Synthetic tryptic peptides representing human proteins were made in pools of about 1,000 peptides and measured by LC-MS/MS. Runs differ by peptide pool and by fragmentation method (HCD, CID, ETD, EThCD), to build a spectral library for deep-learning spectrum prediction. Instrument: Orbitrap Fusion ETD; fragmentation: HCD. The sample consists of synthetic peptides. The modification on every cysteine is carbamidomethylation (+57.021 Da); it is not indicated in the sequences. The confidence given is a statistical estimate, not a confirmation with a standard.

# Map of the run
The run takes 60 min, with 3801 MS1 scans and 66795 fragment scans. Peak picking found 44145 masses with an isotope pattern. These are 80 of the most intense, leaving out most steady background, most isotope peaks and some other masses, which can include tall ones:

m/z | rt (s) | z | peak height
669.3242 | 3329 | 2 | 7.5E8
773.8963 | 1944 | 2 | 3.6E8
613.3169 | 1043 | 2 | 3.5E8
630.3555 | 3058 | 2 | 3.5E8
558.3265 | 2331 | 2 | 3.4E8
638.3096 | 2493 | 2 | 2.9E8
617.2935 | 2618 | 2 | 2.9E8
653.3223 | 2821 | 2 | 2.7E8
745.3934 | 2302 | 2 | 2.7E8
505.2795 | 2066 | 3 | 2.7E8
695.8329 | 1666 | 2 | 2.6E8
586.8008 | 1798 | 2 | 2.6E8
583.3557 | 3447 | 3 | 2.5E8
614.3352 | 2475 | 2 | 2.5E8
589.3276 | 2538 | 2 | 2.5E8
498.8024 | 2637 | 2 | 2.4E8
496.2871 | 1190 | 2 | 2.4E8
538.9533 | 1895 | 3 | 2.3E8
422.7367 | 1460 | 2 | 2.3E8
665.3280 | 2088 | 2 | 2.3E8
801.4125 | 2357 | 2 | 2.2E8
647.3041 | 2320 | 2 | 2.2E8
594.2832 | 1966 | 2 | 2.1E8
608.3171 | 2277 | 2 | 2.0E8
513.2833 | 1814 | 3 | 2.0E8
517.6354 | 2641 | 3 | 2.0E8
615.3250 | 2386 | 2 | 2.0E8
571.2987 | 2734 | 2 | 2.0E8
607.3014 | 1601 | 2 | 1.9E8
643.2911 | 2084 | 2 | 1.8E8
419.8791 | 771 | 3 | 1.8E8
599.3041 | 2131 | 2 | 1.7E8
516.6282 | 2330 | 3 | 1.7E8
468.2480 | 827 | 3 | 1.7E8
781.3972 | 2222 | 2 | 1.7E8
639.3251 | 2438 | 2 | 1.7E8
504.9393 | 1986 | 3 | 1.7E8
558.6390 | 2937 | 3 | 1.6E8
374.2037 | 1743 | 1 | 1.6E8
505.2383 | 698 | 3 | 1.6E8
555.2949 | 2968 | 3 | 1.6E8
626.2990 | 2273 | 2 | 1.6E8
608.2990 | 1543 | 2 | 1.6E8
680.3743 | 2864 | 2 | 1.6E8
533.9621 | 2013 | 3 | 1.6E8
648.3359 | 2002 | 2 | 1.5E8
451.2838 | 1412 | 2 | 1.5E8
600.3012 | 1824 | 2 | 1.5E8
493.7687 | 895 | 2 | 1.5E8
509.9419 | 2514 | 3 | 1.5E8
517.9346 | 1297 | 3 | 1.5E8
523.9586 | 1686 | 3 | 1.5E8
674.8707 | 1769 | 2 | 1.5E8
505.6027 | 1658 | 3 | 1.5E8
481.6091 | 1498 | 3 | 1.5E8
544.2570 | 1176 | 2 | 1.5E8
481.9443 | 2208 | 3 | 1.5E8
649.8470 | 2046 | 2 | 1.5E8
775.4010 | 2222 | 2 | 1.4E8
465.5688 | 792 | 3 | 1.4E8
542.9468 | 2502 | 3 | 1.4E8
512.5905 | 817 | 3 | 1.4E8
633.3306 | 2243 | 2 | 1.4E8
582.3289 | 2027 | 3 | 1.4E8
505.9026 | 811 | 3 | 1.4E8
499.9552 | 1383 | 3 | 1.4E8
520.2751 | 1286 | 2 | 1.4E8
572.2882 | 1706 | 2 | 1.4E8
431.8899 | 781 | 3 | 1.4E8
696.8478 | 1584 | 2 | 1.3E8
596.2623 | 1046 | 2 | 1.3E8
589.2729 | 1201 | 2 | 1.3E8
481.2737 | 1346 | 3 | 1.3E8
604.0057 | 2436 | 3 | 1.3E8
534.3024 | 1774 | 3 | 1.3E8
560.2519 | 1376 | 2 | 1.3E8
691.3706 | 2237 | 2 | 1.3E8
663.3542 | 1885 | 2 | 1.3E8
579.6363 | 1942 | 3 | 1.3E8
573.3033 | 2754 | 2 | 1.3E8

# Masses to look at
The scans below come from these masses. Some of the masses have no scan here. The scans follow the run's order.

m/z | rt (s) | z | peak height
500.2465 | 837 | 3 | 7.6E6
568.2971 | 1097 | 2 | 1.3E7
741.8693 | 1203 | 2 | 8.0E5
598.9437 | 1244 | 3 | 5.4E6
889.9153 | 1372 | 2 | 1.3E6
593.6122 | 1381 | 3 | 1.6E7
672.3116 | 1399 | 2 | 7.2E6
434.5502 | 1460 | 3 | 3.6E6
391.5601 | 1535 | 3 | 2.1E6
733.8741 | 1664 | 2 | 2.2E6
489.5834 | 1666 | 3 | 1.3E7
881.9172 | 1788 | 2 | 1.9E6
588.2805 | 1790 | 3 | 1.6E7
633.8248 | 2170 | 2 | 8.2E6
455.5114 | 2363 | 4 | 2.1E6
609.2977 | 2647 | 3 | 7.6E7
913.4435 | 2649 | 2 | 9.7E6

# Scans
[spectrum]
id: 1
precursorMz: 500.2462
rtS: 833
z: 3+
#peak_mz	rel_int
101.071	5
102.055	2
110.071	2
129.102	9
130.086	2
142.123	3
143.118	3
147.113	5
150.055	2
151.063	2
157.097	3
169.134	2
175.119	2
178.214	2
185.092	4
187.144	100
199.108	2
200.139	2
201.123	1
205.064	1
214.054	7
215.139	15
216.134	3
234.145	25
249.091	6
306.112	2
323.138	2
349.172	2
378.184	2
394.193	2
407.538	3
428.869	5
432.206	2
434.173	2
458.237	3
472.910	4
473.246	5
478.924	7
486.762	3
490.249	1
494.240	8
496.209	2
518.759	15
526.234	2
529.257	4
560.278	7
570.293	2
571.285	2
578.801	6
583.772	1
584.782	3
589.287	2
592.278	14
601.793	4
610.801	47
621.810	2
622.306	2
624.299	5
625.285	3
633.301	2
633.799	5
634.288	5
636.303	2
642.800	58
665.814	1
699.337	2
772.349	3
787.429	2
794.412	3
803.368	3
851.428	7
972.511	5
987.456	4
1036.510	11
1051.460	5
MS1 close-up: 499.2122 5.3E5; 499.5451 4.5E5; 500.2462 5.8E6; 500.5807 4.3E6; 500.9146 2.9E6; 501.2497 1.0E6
Putative peptide: TITM[Oxidation]GQGGIKM[Oxidation]DSK (confidence 99%)
Annotated peaks: 147.113 -> y1 | 234.145 -> y2 | 349.172 -> y3 | 496.209 -> y4 | 624.299 -> y5 | 794.412 -> y7 | 851.428 -> y8 | 490.249 -> y9²⁺ | 1036.510 -> y10 | 518.759 -> y10²⁺ | 592.278 -> y11²⁺ | 642.800 -> y12²⁺ | 428.869 -> y12³⁺ | 699.337 -> y13²⁺ | 215.139 -> b2 | 633.301 -> b12²⁺ | 129.102 -> y1-H2O | 130.086 -> y1-NH3 | 216.134 -> y2-H2O | 432.206 -> y4-CH4SO | 787.429 -> y8-CH4SO | 972.511 -> y10-CH4SO | 486.762 -> y10-CH4SO²⁺ | 560.278 -> y11-CH4SO²⁺ | 610.801 -> y12-CH4SO²⁺ | 633.799 -> y12-H2O²⁺ | 634.288 -> y12-NH3²⁺ | 187.144 -> a2 | 494.240 -> precursor-H2O³⁺ | 205.064 -> int. M[Oxidation]G | 249.091 -> int. TM[Oxidation] | 306.112 -> int. TM[Oxidation]G | 434.173 -> int. TM[Oxidation]GQ | 101.071 -> imm Q

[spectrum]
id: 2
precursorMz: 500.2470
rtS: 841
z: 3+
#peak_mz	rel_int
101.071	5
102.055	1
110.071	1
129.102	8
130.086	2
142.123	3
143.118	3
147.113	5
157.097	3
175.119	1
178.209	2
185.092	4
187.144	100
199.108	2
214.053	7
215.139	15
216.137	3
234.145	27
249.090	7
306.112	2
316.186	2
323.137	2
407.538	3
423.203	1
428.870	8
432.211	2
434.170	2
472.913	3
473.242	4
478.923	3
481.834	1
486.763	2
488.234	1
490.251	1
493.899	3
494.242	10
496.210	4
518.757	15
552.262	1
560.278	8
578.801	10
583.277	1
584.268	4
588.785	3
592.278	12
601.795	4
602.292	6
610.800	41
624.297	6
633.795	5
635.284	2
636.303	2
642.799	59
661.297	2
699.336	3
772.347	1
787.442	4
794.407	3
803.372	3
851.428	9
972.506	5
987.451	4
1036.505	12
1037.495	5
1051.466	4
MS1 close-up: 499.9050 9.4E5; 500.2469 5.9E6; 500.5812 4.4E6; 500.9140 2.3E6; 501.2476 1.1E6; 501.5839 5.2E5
The same precursor as scan 1 and at about the same time. Recurring here: scan 1's y8, y9²⁺, y10, y10²⁺, y11²⁺, y12²⁺, y12³⁺ and y13²⁺.
Putative peptide: TITM[Oxidation]GQGGIKM[Oxidation]DSK (confidence 99%)
Annotated peaks: 147.113 -> y1 | 234.145 -> y2 | 496.210 -> y4 | 624.297 -> y5 | 794.407 -> y7 | 851.428 -> y8 | 490.251 -> y9²⁺ | 1036.505 -> y10 | 518.757 -> y10²⁺ | 592.278 -> y11²⁺ | 642.799 -> y12²⁺ | 428.870 -> y12³⁺ | 699.336 -> y13²⁺ | 215.139 -> b2 | 316.186 -> b3 | 129.102 -> y1-H2O | 130.086 -> y1-NH3 | 216.137 -> y2-H2O | 432.211 -> y4-CH4SO | 972.506 -> y10-CH4SO | 486.763 -> y10-CH4SO²⁺ | 560.278 -> y11-CH4SO²⁺ | 583.277 -> y11-H2O²⁺ | 610.800 -> y12-CH4SO²⁺ | 633.795 -> y12-H2O²⁺ | 187.144 -> a2 | 494.242 -> precursor-H2O³⁺ | 249.090 -> int. TM[Oxidation] | 306.112 -> int. TM[Oxidation]G | 434.170 -> int. TM[Oxidation]GQ | 101.071 -> imm Q | 1037.495 -> y10 isotope

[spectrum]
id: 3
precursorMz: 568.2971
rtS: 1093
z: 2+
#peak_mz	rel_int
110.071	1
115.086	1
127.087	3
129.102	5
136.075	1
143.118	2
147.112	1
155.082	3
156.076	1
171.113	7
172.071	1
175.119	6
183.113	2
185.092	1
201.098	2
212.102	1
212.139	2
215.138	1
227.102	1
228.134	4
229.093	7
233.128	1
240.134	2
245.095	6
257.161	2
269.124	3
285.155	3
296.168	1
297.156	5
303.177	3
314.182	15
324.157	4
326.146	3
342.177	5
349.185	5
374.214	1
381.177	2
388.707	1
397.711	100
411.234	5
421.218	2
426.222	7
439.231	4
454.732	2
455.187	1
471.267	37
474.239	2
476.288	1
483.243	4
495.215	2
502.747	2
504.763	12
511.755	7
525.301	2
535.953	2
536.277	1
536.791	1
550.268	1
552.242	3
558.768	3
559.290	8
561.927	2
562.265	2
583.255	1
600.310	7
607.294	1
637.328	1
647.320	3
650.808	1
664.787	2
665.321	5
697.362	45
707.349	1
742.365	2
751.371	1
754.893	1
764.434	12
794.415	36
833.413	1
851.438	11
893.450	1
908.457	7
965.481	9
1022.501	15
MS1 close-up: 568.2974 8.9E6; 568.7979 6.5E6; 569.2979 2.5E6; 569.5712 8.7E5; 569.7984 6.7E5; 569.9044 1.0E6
Putative peptide: LGGGGPPEPAGAR (confidence 99%)
Annotated peaks: 175.119 -> y1 | 303.177 -> y3 | 374.214 -> y4 | 471.267 -> y5 | 600.310 -> y6 | 697.362 -> y7 | 349.185 -> y7²⁺ | 794.415 -> y8 | 397.711 -> y8²⁺ | 851.438 -> y9 | 426.222 -> y9²⁺ | 908.457 -> y10 | 454.732 -> y10²⁺ | 965.481 -> y11 | 483.243 -> y11²⁺ | 1022.501 -> y12 | 511.755 -> y12²⁺ | 171.113 -> b2 | 228.134 -> b3 | 285.155 -> b4 | 342.177 -> b5 | 439.231 -> b6 | 536.277 -> b7 | 665.321 -> b8 | 833.413 -> b10 | 388.707 -> y8-H2O²⁺ | 474.239 -> y11-H2O²⁺ | 502.747 -> y12-H2O²⁺ | 421.218 -> b6-H2O | 647.320 -> b8-H2O | 143.118 -> a2 | 257.161 -> a4 | 314.182 -> a5 | 411.234 -> a6 | 637.328 -> a8 | 559.290 -> precursor-H2O²⁺ | 127.087 -> int. GP-CO | 155.082 -> int. GP | 172.071 -> int. GGG | 212.102 -> int. GGP | 227.102 -> int. PE | 229.093 -> int. GGGG | 269.124 -> int. GGGP | 297.156 -> int. PAGA | 324.157 -> int. PPE | 381.177 -> int. GPPE

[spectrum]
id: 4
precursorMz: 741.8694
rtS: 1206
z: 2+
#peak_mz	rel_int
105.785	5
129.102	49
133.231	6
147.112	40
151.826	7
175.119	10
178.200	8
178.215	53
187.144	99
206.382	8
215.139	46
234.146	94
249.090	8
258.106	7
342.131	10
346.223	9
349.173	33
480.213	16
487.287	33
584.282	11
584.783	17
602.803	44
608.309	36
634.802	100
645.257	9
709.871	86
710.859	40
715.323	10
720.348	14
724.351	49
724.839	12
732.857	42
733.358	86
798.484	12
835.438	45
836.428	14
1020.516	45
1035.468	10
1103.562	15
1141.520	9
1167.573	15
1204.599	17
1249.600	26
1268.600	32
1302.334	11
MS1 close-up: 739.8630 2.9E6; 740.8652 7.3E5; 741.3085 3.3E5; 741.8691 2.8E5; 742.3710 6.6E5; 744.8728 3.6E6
Relative to scan 1, the neutral mass is about 15.99 Da lighter. Shared peaks include that scan's b2, y1, y2 and y3. Shifted by that mass, divided by the ion's charge: that scan's y4 to 480.213, y5 to 608.309, y8 to 835.438, y10 to 1020.516, y11²⁺ to 584.282.
Putative peptide: TITM[Oxidation]GQGGIKMDSK (confidence 99%)
Annotated peaks: 147.112 -> y1 | 234.146 -> y2 | 349.173 -> y3 | 480.213 -> y4 | 608.309 -> y5 | 835.438 -> y8 | 1020.516 -> y10 | 584.282 -> y11²⁺ | 1268.600 -> y12 | 634.802 -> y12²⁺ | 215.139 -> b2 | 1249.600 -> b12 | 129.102 -> y1-H2O | 1103.562 -> y11-CH4SO | 1204.599 -> y12-CH4SO | 602.803 -> y12-CH4SO²⁺ | 187.144 -> a2 | 709.871 -> precursor-CH4SO²⁺ | 732.857 -> precursor-H2O²⁺ | 733.358 -> precursor-NH3²⁺ | 249.090 -> int. TM[Oxidation] | 836.428 -> y8 isotope

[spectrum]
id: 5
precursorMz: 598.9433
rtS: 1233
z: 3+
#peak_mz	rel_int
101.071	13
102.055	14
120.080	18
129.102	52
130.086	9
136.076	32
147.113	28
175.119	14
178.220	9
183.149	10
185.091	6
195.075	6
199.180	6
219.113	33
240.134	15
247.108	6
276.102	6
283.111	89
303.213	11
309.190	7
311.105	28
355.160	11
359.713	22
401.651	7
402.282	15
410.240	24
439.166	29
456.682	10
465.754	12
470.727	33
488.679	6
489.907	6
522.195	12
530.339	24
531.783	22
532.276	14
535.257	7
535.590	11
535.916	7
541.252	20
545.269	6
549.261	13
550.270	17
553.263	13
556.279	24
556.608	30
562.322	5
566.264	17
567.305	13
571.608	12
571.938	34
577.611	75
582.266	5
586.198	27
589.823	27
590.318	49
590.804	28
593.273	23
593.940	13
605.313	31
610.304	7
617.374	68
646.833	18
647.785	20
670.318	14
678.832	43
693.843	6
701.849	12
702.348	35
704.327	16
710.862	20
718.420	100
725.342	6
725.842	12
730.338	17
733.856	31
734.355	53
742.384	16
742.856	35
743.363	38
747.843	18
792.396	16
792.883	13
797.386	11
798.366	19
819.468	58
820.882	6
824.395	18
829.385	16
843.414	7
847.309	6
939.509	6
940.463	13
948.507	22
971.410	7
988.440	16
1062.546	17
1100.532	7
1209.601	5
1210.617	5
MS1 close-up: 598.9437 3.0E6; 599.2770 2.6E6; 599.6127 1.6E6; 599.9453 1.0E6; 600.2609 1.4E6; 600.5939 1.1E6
Putative peptide: M[Oxidation]YQM[Oxidation]FNETTSQVRK (confidence 99%)
Annotated peaks: 147.113 -> y1 | 303.213 -> y2 | 402.282 -> y3 | 530.339 -> y4 | 617.374 -> y5 | 309.190 -> y5²⁺ | 718.420 -> y6 | 359.713 -> y6²⁺ | 819.468 -> y7 | 410.240 -> y7²⁺ | 948.507 -> y8 | 1062.546 -> y9 | 531.783 -> y9²⁺ | 605.313 -> y10²⁺ | 678.832 -> y11²⁺ | 742.856 -> y12²⁺ | 824.395 -> y13²⁺ | 311.105 -> b2 | 439.166 -> b3 | 586.198 -> b4 | 847.309 -> b6 | 129.102 -> y1-H2O | 130.086 -> y1-NH3 | 465.754 -> y8-H2O²⁺ | 646.833 -> y11-CH4SO²⁺ | 670.318 -> y11-NH3²⁺ | 710.862 -> y12-CH4SO²⁺ | 733.856 -> y12-H2O²⁺ | 734.355 -> y12-NH3²⁺ | 792.396 -> y13-CH4SO²⁺ | 247.108 -> b2-CH4SO | 522.195 -> b4-CH4SO | 283.111 -> a2 | 577.611 -> precursor-CH4SO³⁺ | 593.273 -> precursor-NH3³⁺ | 276.102 -> int. QM[Oxidation] | 101.071 -> imm Q | 102.055 -> imm E | 120.080 -> imm F | 136.076 -> imm Y | 532.276 -> y9²⁺ isotope | 743.363 -> y12²⁺ isotope

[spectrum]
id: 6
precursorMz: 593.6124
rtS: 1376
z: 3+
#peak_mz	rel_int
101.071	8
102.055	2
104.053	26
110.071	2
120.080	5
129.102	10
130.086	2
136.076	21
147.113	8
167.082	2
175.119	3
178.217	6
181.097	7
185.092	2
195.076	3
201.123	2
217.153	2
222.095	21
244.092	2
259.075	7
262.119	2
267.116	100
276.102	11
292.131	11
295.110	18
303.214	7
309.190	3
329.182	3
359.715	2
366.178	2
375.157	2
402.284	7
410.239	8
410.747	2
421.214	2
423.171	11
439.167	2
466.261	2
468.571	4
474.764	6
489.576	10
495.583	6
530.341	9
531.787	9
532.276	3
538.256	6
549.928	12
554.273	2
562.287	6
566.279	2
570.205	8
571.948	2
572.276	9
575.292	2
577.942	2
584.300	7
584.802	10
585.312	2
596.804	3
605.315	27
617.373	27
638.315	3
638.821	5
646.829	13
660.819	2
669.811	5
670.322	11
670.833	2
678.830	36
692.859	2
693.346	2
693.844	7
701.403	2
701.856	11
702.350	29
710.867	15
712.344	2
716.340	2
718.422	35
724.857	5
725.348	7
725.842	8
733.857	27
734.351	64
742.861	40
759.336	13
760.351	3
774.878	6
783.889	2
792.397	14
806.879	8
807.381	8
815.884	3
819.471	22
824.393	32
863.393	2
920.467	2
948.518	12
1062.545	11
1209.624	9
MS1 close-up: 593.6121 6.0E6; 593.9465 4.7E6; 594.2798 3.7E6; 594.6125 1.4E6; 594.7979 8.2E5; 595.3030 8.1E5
Relative to scan 5, the neutral mass is about 15.99 Da lighter. The peaks in common include scan 5's y7²⁺, y8, y9, y9²⁺, y10²⁺, y11²⁺, y12²⁺ and y13²⁺. Moved by the same mass: that scan's b2 to 295.110, b3 to 423.171, b4 to 570.205.
Putative peptide: MYQM[Oxidation]FNETTSQVRK (confidence 99%)
Annotated peaks: 147.113 -> y1 | 303.214 -> y2 | 402.284 -> y3 | 530.341 -> y4 | 617.373 -> y5 | 309.190 -> y5²⁺ | 718.422 -> y6 | 359.715 -> y6²⁺ | 819.471 -> y7 | 410.239 -> y7²⁺ | 948.518 -> y8 | 474.764 -> y8²⁺ | 1062.545 -> y9 | 531.787 -> y9²⁺ | 1209.624 -> y10 | 605.315 -> y10²⁺ | 678.830 -> y11²⁺ | 742.861 -> y12²⁺ | 495.583 -> y12³⁺ | 824.393 -> y13²⁺ | 549.928 -> y13³⁺ | 295.110 -> b2 | 423.171 -> b3 | 570.205 -> b4 | 129.102 -> y1-H2O | 130.086 -> y1-NH3 | 596.804 -> y10-NH3²⁺ | 646.829 -> y11-CH4SO²⁺ | 670.322 -> y11-NH3²⁺ | 710.867 -> y12-CH4SO²⁺ | 733.857 -> y12-H2O²⁺ | 734.351 -> y12-NH3²⁺ | 792.397 -> y13-CH4SO²⁺ | 815.884 -> y13-NH3²⁺ | 267.116 -> a2 | 572.276 -> precursor-CH4SO³⁺ | 244.092 -> int. NE | 262.119 -> int. FN | 276.102 -> int. QM[Oxidation] | 292.131 -> int. YQ | 439.167 -> int. YQM[Oxidation] | 101.071 -> imm Q | 102.055 -> imm E | 104.053 -> imm M | 120.080 -> imm F | 136.076 -> imm Y | 410.747 -> y7²⁺ isotope | 670.833 -> y11-NH3²⁺ isotope

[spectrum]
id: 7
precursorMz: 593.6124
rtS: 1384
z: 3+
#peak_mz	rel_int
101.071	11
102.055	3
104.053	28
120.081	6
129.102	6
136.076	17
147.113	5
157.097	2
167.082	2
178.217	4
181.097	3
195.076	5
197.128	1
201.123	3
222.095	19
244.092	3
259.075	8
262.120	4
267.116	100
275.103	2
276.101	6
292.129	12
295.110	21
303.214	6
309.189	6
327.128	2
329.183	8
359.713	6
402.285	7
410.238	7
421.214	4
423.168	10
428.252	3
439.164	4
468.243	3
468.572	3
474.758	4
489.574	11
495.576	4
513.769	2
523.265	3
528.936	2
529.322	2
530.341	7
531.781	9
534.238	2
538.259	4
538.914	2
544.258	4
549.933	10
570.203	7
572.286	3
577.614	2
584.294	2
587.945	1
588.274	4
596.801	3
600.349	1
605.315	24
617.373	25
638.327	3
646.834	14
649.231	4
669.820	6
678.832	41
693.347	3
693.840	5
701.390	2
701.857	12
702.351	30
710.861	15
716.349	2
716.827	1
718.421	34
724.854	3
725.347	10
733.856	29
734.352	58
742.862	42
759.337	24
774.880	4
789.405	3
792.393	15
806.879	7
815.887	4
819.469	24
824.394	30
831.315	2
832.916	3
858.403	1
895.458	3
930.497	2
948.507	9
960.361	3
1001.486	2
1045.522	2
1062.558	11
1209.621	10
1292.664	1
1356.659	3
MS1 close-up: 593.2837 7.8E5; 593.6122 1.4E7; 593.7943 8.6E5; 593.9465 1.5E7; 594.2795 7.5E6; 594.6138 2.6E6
The same precursor as scan 6 and at about the same time. Recurring here: that scan's y9²⁺, y10, y10²⁺, y11²⁺, y12²⁺, y12³⁺, y13²⁺ and y13³⁺.
Putative peptide: MYQM[Oxidation]FNETTSQVRK (confidence 99%)
Annotated peaks: 147.113 -> y1 | 303.214 -> y2 | 402.285 -> y3 | 530.341 -> y4 | 617.373 -> y5 | 309.189 -> y5²⁺ | 718.421 -> y6 | 359.713 -> y6²⁺ | 819.469 -> y7 | 410.238 -> y7²⁺ | 948.507 -> y8 | 474.758 -> y8²⁺ | 1062.558 -> y9 | 531.781 -> y9²⁺ | 1209.621 -> y10 | 605.315 -> y10²⁺ | 1356.659 -> y11 | 678.832 -> y11²⁺ | 742.862 -> y12²⁺ | 495.576 -> y12³⁺ | 824.394 -> y13²⁺ | 549.933 -> y13³⁺ | 295.110 -> b2 | 423.168 -> b3 | 570.203 -> b4 | 831.315 -> b6 | 960.361 -> b7 | 129.102 -> y1-H2O | 600.349 -> y5-NH3 | 701.390 -> y6-NH3 | 930.497 -> y8-H2O | 1045.522 -> y9-NH3 | 523.265 -> y9-NH3²⁺ | 596.801 -> y10-NH3²⁺ | 1292.664 -> y11-CH4SO | 646.834 -> y11-CH4SO²⁺ | 669.820 -> y11-H2O²⁺ | 710.861 -> y12-CH4SO²⁺ | 733.856 -> y12-H2O²⁺ | 734.352 -> y12-NH3²⁺ | 792.393 -> y13-CH4SO²⁺ | 815.887 -> y13-NH3²⁺ | 267.116 -> a2 | 572.286 -> precursor-CH4SO³⁺ | 244.092 -> int. NE | 262.120 -> int. FN | 276.101 -> int. QM[Oxidation] | 292.129 -> int. YQ | 439.164 -> int. YQM[Oxidation] | 101.071 -> imm Q | 102.055 -> imm E | 104.053 -> imm M | 120.081 -> imm F | 136.076 -> imm Y

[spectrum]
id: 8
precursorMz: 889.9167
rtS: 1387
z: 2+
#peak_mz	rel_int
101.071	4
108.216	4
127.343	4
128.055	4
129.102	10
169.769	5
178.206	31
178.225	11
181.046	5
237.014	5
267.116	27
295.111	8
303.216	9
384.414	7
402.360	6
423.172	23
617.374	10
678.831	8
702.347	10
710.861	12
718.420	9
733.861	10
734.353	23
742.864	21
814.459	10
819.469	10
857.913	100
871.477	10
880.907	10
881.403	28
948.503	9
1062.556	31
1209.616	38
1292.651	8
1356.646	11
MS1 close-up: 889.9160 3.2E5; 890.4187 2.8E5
The same neutral mass as scan 6, in a different charge state and at about the same time. Shared peaks include that scan's y5, y6, y7, y8, y9, y10, y11²⁺ and y12²⁺.
Putative peptide: MYQM[Oxidation]FNETTSQVRK (confidence 99%)
Annotated peaks: 303.216 -> y2 | 617.374 -> y5 | 718.420 -> y6 | 819.469 -> y7 | 948.503 -> y8 | 1062.556 -> y9 | 1209.616 -> y10 | 1356.646 -> y11 | 678.831 -> y11²⁺ | 742.864 -> y12²⁺ | 295.111 -> b2 | 423.172 -> b3 | 129.102 -> y1-H2O | 1292.651 -> y11-CH4SO | 710.861 -> y12-CH4SO²⁺ | 733.861 -> y12-H2O²⁺ | 734.353 -> y12-NH3²⁺ | 267.116 -> a2 | 857.913 -> precursor-CH4SO²⁺ | 880.907 -> precursor-H2O²⁺ | 881.403 -> precursor-NH3²⁺ | 101.071 -> imm Q

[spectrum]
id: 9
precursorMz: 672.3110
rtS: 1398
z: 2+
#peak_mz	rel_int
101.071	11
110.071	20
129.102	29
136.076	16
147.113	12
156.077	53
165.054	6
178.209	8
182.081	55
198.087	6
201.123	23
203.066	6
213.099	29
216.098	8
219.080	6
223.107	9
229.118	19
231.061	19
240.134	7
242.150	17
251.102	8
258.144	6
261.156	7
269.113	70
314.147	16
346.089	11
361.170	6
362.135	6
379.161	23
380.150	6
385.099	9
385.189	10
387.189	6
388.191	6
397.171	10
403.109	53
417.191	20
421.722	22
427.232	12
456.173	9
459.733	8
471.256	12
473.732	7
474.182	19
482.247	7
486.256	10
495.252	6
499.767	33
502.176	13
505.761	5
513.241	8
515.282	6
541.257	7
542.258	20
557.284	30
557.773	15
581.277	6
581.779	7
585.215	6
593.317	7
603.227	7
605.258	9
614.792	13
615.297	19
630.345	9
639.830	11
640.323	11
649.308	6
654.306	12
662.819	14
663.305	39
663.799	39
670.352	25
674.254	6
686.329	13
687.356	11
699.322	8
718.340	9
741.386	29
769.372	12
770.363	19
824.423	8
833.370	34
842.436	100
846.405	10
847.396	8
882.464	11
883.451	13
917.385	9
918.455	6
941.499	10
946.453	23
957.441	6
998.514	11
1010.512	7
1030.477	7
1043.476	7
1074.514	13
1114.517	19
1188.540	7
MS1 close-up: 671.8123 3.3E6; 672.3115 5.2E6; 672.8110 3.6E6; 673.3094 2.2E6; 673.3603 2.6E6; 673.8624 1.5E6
Putative peptide: DDDGVTAKDLTGH (confidence 99%)
Annotated peaks: 156.077 -> y1 | 213.099 -> y2 | 314.147 -> y3 | 427.232 -> y4 | 542.258 -> y5 | 670.352 -> y6 | 741.386 -> y7 | 842.436 -> y8 | 421.722 -> y8²⁺ | 941.499 -> y9 | 471.256 -> y9²⁺ | 998.514 -> y10 | 499.767 -> y10²⁺ | 557.284 -> y11²⁺ | 614.792 -> y12²⁺ | 231.061 -> b2 | 346.089 -> b3 | 403.109 -> b4 | 502.176 -> b5 | 603.227 -> b6 | 674.254 -> b7 | 917.385 -> b9 | 1030.477 -> b10 | 1188.540 -> b12 | 824.423 -> y8-H2O | 385.099 -> b4-H2O | 585.215 -> b6-H2O | 203.066 -> a2 | 474.182 -> a5 | 663.305 -> precursor-H2O²⁺ | 663.799 -> precursor-NH3²⁺ | 201.123 -> int. VT | 229.118 -> int. DL | 240.134 -> int. GVT-H2O | 258.144 -> int. GVT | 387.189 -> int. DLTG | 110.071 -> imm H | 615.297 -> y12²⁺ isotope

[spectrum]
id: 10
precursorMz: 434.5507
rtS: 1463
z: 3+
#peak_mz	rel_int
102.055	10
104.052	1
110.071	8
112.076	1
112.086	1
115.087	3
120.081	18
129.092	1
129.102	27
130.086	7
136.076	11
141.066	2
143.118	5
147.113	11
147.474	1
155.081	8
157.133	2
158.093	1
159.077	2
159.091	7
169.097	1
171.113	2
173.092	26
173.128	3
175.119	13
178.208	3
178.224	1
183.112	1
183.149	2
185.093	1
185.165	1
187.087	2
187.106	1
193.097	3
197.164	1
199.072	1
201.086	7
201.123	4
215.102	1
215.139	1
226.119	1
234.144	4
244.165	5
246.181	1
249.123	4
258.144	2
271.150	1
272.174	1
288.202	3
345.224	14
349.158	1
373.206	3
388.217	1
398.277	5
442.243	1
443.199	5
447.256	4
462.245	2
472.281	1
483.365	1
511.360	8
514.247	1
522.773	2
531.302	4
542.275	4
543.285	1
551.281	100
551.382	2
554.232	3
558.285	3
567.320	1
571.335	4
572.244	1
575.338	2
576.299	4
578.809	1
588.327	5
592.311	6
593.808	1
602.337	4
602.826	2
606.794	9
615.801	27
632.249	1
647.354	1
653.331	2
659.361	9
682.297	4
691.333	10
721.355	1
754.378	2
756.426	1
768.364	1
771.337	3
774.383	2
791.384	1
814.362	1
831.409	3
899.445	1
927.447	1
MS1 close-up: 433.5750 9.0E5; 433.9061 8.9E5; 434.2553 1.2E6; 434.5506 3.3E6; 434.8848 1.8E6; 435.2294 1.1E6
Putative peptide: AEGGRGDAGWGLR (confidence 99%)
Annotated peaks: 175.119 -> y1 | 288.202 -> y2 | 345.224 -> y3 | 531.302 -> y4 | 588.327 -> y5 | 659.361 -> y6 | 774.383 -> y7 | 831.409 -> y8 | 522.773 -> y10²⁺ | 551.281 -> y11²⁺ | 615.801 -> y12²⁺ | 201.086 -> b2 | 771.337 -> b9 | 158.093 -> y1-NH3 | 542.275 -> y11-H2O²⁺ | 606.794 -> y12-H2O²⁺ | 173.092 -> a2 | 143.118 -> int. GL-CO | 171.113 -> int. GL | 271.150 -> int. GGR | 102.055 -> imm E | 112.086 -> imm R-NH3 | 159.091 -> imm W

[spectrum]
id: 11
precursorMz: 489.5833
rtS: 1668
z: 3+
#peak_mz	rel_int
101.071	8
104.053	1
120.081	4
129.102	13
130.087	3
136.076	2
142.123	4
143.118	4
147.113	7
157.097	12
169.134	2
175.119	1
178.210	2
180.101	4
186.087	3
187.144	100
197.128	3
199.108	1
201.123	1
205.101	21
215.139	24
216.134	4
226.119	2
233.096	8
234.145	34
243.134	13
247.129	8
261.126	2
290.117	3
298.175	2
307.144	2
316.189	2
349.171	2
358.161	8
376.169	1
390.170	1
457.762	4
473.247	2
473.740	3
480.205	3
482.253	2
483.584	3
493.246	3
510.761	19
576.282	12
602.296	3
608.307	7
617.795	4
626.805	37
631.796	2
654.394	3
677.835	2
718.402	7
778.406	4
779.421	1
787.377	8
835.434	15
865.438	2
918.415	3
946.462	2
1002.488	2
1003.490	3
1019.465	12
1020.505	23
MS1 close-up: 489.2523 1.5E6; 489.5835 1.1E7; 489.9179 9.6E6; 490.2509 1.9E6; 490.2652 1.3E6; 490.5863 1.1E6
Relative to scan 4, the neutral mass is about 16.00 Da lighter. Recurring here: scan 4's b2, y1, y2, y3, y5, y8 and y10. Shifted by that mass, divided by the ion's charge: that scan's y11²⁺ to 576.282, y12²⁺ to 626.805.
Putative peptide: TITMGQGGIKMDSK (confidence 99%)
Annotated peaks: 147.113 -> y1 | 234.145 -> y2 | 349.171 -> y3 | 608.307 -> y5 | 778.406 -> y7 | 835.434 -> y8 | 482.253 -> y9²⁺ | 1020.505 -> y10 | 510.761 -> y10²⁺ | 576.282 -> y11²⁺ | 626.805 -> y12²⁺ | 215.139 -> b2 | 316.189 -> b3 | 129.102 -> y1-H2O | 130.087 -> y1-NH3 | 216.134 -> y2-H2O | 946.462 -> y9-NH3 | 473.247 -> y9-H2O²⁺ | 473.740 -> y9-NH3²⁺ | 1003.490 -> y10-NH3 | 617.795 -> y12-H2O²⁺ | 197.128 -> b2-H2O | 298.175 -> b3-H2O | 187.144 -> a2 | 483.584 -> precursor-H2O³⁺ | 186.087 -> int. GQ | 205.101 -> int. TM-CO | 233.096 -> int. TM | 290.117 -> int. TMG | 101.071 -> imm Q | 104.053 -> imm M | 779.421 -> y7 isotope

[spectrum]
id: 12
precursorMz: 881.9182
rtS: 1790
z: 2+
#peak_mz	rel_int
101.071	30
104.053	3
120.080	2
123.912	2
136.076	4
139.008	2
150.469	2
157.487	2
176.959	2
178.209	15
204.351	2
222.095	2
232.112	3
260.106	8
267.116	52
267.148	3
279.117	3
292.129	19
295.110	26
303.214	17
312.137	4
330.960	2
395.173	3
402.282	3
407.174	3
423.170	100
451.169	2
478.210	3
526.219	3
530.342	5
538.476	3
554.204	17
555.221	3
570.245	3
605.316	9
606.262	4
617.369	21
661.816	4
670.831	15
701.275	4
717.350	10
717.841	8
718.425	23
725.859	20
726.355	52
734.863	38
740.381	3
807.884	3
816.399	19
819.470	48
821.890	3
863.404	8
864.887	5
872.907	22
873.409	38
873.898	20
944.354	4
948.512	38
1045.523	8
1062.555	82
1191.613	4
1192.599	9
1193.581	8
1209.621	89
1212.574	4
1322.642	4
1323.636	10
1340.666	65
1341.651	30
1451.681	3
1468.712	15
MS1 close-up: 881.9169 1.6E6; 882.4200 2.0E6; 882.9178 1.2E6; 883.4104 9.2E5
Relative to scan 6, the neutral mass is about 15.99 Da lighter. Shared peaks include that scan's y4, y5, y6, y7, y8, y9, y10 and y10²⁺. Shifted by that mass, divided by the ion's charge: that scan's b4 to 554.204, y11²⁺ to 670.831, y12²⁺ to 734.863, y13²⁺ to 816.399.
Putative peptide: MYQMFNETTSQVRK (confidence 99%)
Annotated peaks: 303.214 -> y2 | 402.282 -> y3 | 530.342 -> y4 | 617.369 -> y5 | 718.425 -> y6 | 819.470 -> y7 | 948.512 -> y8 | 1062.555 -> y9 | 1209.621 -> y10 | 605.316 -> y10²⁺ | 1340.666 -> y11 | 670.831 -> y11²⁺ | 1468.712 -> y12 | 734.863 -> y12²⁺ | 816.399 -> y13²⁺ | 295.110 -> b2 | 423.170 -> b3 | 554.204 -> b4 | 701.275 -> b5 | 944.354 -> b7 | 1045.523 -> y9-NH3 | 1191.613 -> y10-H2O | 1192.599 -> y10-NH3 | 1322.642 -> y11-H2O | 1323.636 -> y11-NH3 | 661.816 -> y11-H2O²⁺ | 1451.681 -> y12-NH3 | 725.859 -> y12-H2O²⁺ | 726.355 -> y12-NH3²⁺ | 807.884 -> y13-NH3²⁺ | 267.116 -> a2 | 395.173 -> a3 | 526.219 -> a4 | 872.907 -> precursor-H2O²⁺ | 873.409 -> precursor-NH3²⁺ | 232.112 -> int. QM-CO | 260.106 -> int. QM | 279.117 -> int. MF | 292.129 -> int. YQ | 407.174 -> int. QMF | 570.245 -> int. YQMF | 101.071 -> imm Q | 104.053 -> imm M | 120.080 -> imm F | 136.076 -> imm Y | 873.898 -> precursor-NH3²⁺ isotope | 1341.651 -> y11 isotope

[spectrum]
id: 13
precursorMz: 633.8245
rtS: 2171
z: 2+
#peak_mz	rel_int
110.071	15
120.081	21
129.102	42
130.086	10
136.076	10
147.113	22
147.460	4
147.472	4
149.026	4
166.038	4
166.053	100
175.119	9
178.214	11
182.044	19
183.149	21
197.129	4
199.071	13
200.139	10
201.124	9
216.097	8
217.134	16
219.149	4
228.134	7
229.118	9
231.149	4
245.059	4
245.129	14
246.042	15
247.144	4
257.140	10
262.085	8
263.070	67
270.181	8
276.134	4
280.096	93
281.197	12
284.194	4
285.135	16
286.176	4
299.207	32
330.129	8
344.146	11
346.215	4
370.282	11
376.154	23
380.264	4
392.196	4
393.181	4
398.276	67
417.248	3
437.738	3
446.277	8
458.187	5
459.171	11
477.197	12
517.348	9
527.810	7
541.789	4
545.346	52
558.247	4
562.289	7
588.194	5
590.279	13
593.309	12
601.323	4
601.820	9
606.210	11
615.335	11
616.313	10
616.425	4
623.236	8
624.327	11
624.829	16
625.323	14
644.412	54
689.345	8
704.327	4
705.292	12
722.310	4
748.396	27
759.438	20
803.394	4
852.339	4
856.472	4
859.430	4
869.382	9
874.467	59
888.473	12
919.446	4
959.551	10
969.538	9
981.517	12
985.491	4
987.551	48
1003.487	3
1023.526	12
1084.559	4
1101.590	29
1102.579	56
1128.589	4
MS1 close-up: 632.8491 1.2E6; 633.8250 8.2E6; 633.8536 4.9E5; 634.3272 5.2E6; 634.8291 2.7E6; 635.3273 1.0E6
Putative peptide: KAVVFVDDLNM[Oxidation] (confidence 99%)
Annotated peaks: 166.053 -> y1 | 280.096 -> y2 | 393.181 -> y3 | 623.236 -> y5 | 722.310 -> y6 | 200.139 -> b2 | 299.207 -> b3 | 398.276 -> b4 | 545.346 -> b5 | 644.412 -> b6 | 759.438 -> b7 | 874.467 -> b8 | 437.738 -> b8²⁺ | 987.551 -> b9 | 1101.590 -> b10 | 216.097 -> y2-CH4SO | 262.085 -> y2-H2O | 263.070 -> y2-NH3 | 376.154 -> y3-NH3 | 606.210 -> y5-NH3 | 852.339 -> y7-NH3 | 281.197 -> b3-H2O | 380.264 -> b4-H2O | 969.538 -> b9-H2O | 1084.559 -> b10-NH3 | 370.282 -> a4 | 517.348 -> a5 | 616.425 -> a6 | 959.551 -> a9 | 601.820 -> precursor-CH4SO²⁺ | 201.124 -> int. DL-CO | 219.149 -> int. VF-CO | 228.134 -> int. LN | 229.118 -> int. DL | 247.144 -> int. VF | 270.181 -> int. AVV | 330.129 -> int. VDD | 344.146 -> int. DDL | 346.215 -> int. VVF | 417.248 -> int. AVVF | 458.187 -> int. DDLN | 477.197 -> int. FVDD | 120.081 -> imm F

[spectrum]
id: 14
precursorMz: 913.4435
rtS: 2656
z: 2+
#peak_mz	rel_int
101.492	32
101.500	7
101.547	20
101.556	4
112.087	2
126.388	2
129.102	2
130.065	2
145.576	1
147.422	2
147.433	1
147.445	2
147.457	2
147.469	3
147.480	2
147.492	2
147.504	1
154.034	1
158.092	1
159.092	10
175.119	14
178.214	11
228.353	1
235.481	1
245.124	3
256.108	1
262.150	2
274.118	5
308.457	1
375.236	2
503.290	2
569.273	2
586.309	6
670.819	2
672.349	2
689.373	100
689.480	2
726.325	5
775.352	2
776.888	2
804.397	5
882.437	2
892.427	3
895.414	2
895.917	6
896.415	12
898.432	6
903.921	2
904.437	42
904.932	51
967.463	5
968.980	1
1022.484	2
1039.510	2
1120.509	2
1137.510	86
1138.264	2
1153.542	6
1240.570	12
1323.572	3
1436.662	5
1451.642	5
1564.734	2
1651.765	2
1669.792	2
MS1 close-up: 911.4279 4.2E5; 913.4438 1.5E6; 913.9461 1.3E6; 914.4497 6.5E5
Putative peptide: WSVGRSWYDWQLSR (confidence 99%)
Annotated peaks: 175.119 -> y1 | 262.150 -> y2 | 375.236 -> y3 | 503.290 -> y4 | 689.373 -> y5 | 804.397 -> y6 | 967.463 -> y7 | 1153.542 -> y8 | 1240.570 -> y9 | 776.888 -> y12²⁺ | 274.118 -> b2 | 586.309 -> b5 | 1022.484 -> b8 | 1137.510 -> b9 | 1323.572 -> b10 | 1451.642 -> b11 | 726.325 -> b11²⁺ | 1564.734 -> b12 | 1651.765 -> b13 | 158.092 -> y1-NH3 | 245.124 -> y2-NH3 | 672.349 -> y5-NH3 | 1436.662 -> y11-NH3 | 256.108 -> b2-H2O | 904.437 -> precursor-H2O²⁺ | 904.932 -> precursor-NH3²⁺ | 112.087 -> imm R-NH3 | 159.092 -> imm W

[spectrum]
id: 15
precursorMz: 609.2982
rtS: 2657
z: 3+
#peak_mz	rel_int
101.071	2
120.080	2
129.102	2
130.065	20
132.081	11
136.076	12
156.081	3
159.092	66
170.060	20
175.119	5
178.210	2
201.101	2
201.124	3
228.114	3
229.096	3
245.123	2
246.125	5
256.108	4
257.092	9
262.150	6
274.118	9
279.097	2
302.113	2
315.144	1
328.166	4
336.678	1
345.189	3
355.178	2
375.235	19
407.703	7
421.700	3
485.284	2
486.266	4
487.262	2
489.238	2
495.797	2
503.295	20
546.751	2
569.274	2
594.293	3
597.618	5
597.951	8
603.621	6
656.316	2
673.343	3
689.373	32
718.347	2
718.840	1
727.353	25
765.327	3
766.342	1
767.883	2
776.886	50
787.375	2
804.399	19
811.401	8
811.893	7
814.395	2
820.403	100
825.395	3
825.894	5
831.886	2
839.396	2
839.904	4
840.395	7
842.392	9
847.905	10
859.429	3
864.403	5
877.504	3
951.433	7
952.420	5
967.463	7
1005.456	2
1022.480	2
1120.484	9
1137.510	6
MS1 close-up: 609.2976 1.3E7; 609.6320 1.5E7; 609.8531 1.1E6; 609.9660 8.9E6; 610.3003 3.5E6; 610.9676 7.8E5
The same neutral mass as scan 14, in a different charge state and at about the same time. Shared peaks include that scan's y1, y2, y3, y4, y5, y6, y7 and y12²⁺.
Putative peptide: WSVGRSWYDWQLSR (confidence 99%)
Annotated peaks: 175.119 -> y1 | 262.150 -> y2 | 375.235 -> y3 | 503.295 -> y4 | 689.373 -> y5 | 345.189 -> y5²⁺ | 804.399 -> y6 | 967.463 -> y7 | 727.353 -> y11²⁺ | 776.886 -> y12²⁺ | 820.403 -> y13²⁺ | 274.118 -> b2 | 673.343 -> b6 | 859.429 -> b7 | 1022.480 -> b8 | 1137.510 -> b9 | 245.123 -> y2-NH3 | 485.284 -> y4-H2O | 486.266 -> y4-NH3 | 336.678 -> y5-NH3²⁺ | 787.375 -> y6-NH3 | 718.347 -> y11-H2O²⁺ | 718.840 -> y11-NH3²⁺ | 767.883 -> y12-H2O²⁺ | 811.401 -> y13-H2O²⁺ | 811.893 -> y13-NH3²⁺ | 256.108 -> b2-H2O | 355.178 -> b3-H2O | 656.316 -> b6-NH3 | 328.166 -> b6-H2O²⁺ | 842.392 -> b7-NH3 | 421.700 -> b7-NH3²⁺ | 1005.456 -> b8-NH3 | 1120.484 -> b9-NH3 | 246.125 -> a2 | 603.621 -> precursor-NH3³⁺ | 201.124 -> int. LS | 279.097 -> int. YD | 302.113 -> int. DW | 315.144 -> int. WQ | 101.071 -> imm Q | 136.076 -> imm Y | 159.092 -> imm W | 487.262 -> y4-NH3 isotope

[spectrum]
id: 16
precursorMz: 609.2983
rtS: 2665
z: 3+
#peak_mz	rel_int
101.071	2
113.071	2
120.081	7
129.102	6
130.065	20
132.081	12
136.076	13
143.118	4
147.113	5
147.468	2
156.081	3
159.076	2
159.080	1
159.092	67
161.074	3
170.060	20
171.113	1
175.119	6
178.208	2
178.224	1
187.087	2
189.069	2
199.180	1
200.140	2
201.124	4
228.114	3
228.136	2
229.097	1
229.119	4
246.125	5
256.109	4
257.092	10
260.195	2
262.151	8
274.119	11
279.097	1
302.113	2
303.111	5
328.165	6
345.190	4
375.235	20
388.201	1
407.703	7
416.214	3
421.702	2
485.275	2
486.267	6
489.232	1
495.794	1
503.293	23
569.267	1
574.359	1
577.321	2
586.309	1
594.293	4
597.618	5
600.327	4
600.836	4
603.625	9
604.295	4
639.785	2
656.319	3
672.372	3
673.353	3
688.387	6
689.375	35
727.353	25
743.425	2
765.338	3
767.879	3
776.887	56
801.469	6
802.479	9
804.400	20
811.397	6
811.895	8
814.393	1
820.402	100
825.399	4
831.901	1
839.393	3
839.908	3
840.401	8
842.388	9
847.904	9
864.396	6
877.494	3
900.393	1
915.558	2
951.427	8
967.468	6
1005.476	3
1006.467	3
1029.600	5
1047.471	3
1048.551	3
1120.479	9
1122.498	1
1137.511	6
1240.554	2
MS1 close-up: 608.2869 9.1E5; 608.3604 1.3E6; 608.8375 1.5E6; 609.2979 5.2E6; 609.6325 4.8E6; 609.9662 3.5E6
The same precursor as scan 15 and at about the same time. Shared peaks include that scan's y4, y5, y5²⁺, y6, y7, y11²⁺, y12²⁺ and y13²⁺.
Putative peptide: WSVGRSWYDWQLSR (confidence 99%)
Annotated peaks: 175.119 -> y1 | 262.151 -> y2 | 375.235 -> y3 | 503.293 -> y4 | 689.375 -> y5 | 345.190 -> y5²⁺ | 804.400 -> y6 | 967.468 -> y7 | 727.353 -> y11²⁺ | 776.887 -> y12²⁺ | 820.402 -> y13²⁺ | 274.119 -> b2 | 586.309 -> b5 | 1137.511 -> b9 | 486.267 -> y4-NH3 | 767.879 -> y12-H2O²⁺ | 811.397 -> y13-H2O²⁺ | 811.895 -> y13-NH3²⁺ | 256.109 -> b2-H2O | 656.319 -> b6-NH3 | 842.388 -> b7-NH3 | 421.702 -> b7-NH3²⁺ | 1120.479 -> b9-NH3 | 246.125 -> a2 | 603.625 -> precursor-NH3³⁺ | 201.124 -> int. LS | 279.097 -> int. YD | 302.113 -> int. DW | 101.071 -> imm Q | 136.076 -> imm Y | 159.092 -> imm W

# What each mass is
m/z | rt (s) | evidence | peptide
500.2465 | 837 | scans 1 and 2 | TITM[Oxidation]GQGGIKM[Oxidation]DSK
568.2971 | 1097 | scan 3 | LGGGGPPEPAGAR
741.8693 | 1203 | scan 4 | TITM[Oxidation]GQGGIKMDSK
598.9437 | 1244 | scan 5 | M[Oxidation]YQM[Oxidation]FNETTSQVRK
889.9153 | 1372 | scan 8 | MYQM[Oxidation]FNETTSQVRK
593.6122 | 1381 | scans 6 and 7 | MYQM[Oxidation]FNETTSQVRK
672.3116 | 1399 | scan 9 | DDDGVTAKDLTGH
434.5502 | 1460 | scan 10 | AEGGRGDAGWGLR
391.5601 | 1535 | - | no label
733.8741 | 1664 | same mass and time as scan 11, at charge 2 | TITMGQGGIKMDSK
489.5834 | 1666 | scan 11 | TITMGQGGIKMDSK
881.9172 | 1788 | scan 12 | MYQMFNETTSQVRK
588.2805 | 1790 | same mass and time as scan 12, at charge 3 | MYQMFNETTSQVRK
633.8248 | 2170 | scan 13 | KAVVFVDDLNM[Oxidation]
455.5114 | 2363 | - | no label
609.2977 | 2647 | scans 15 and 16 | WSVGRSWYDWQLSR
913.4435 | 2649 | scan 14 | WSVGRSWYDWQLSR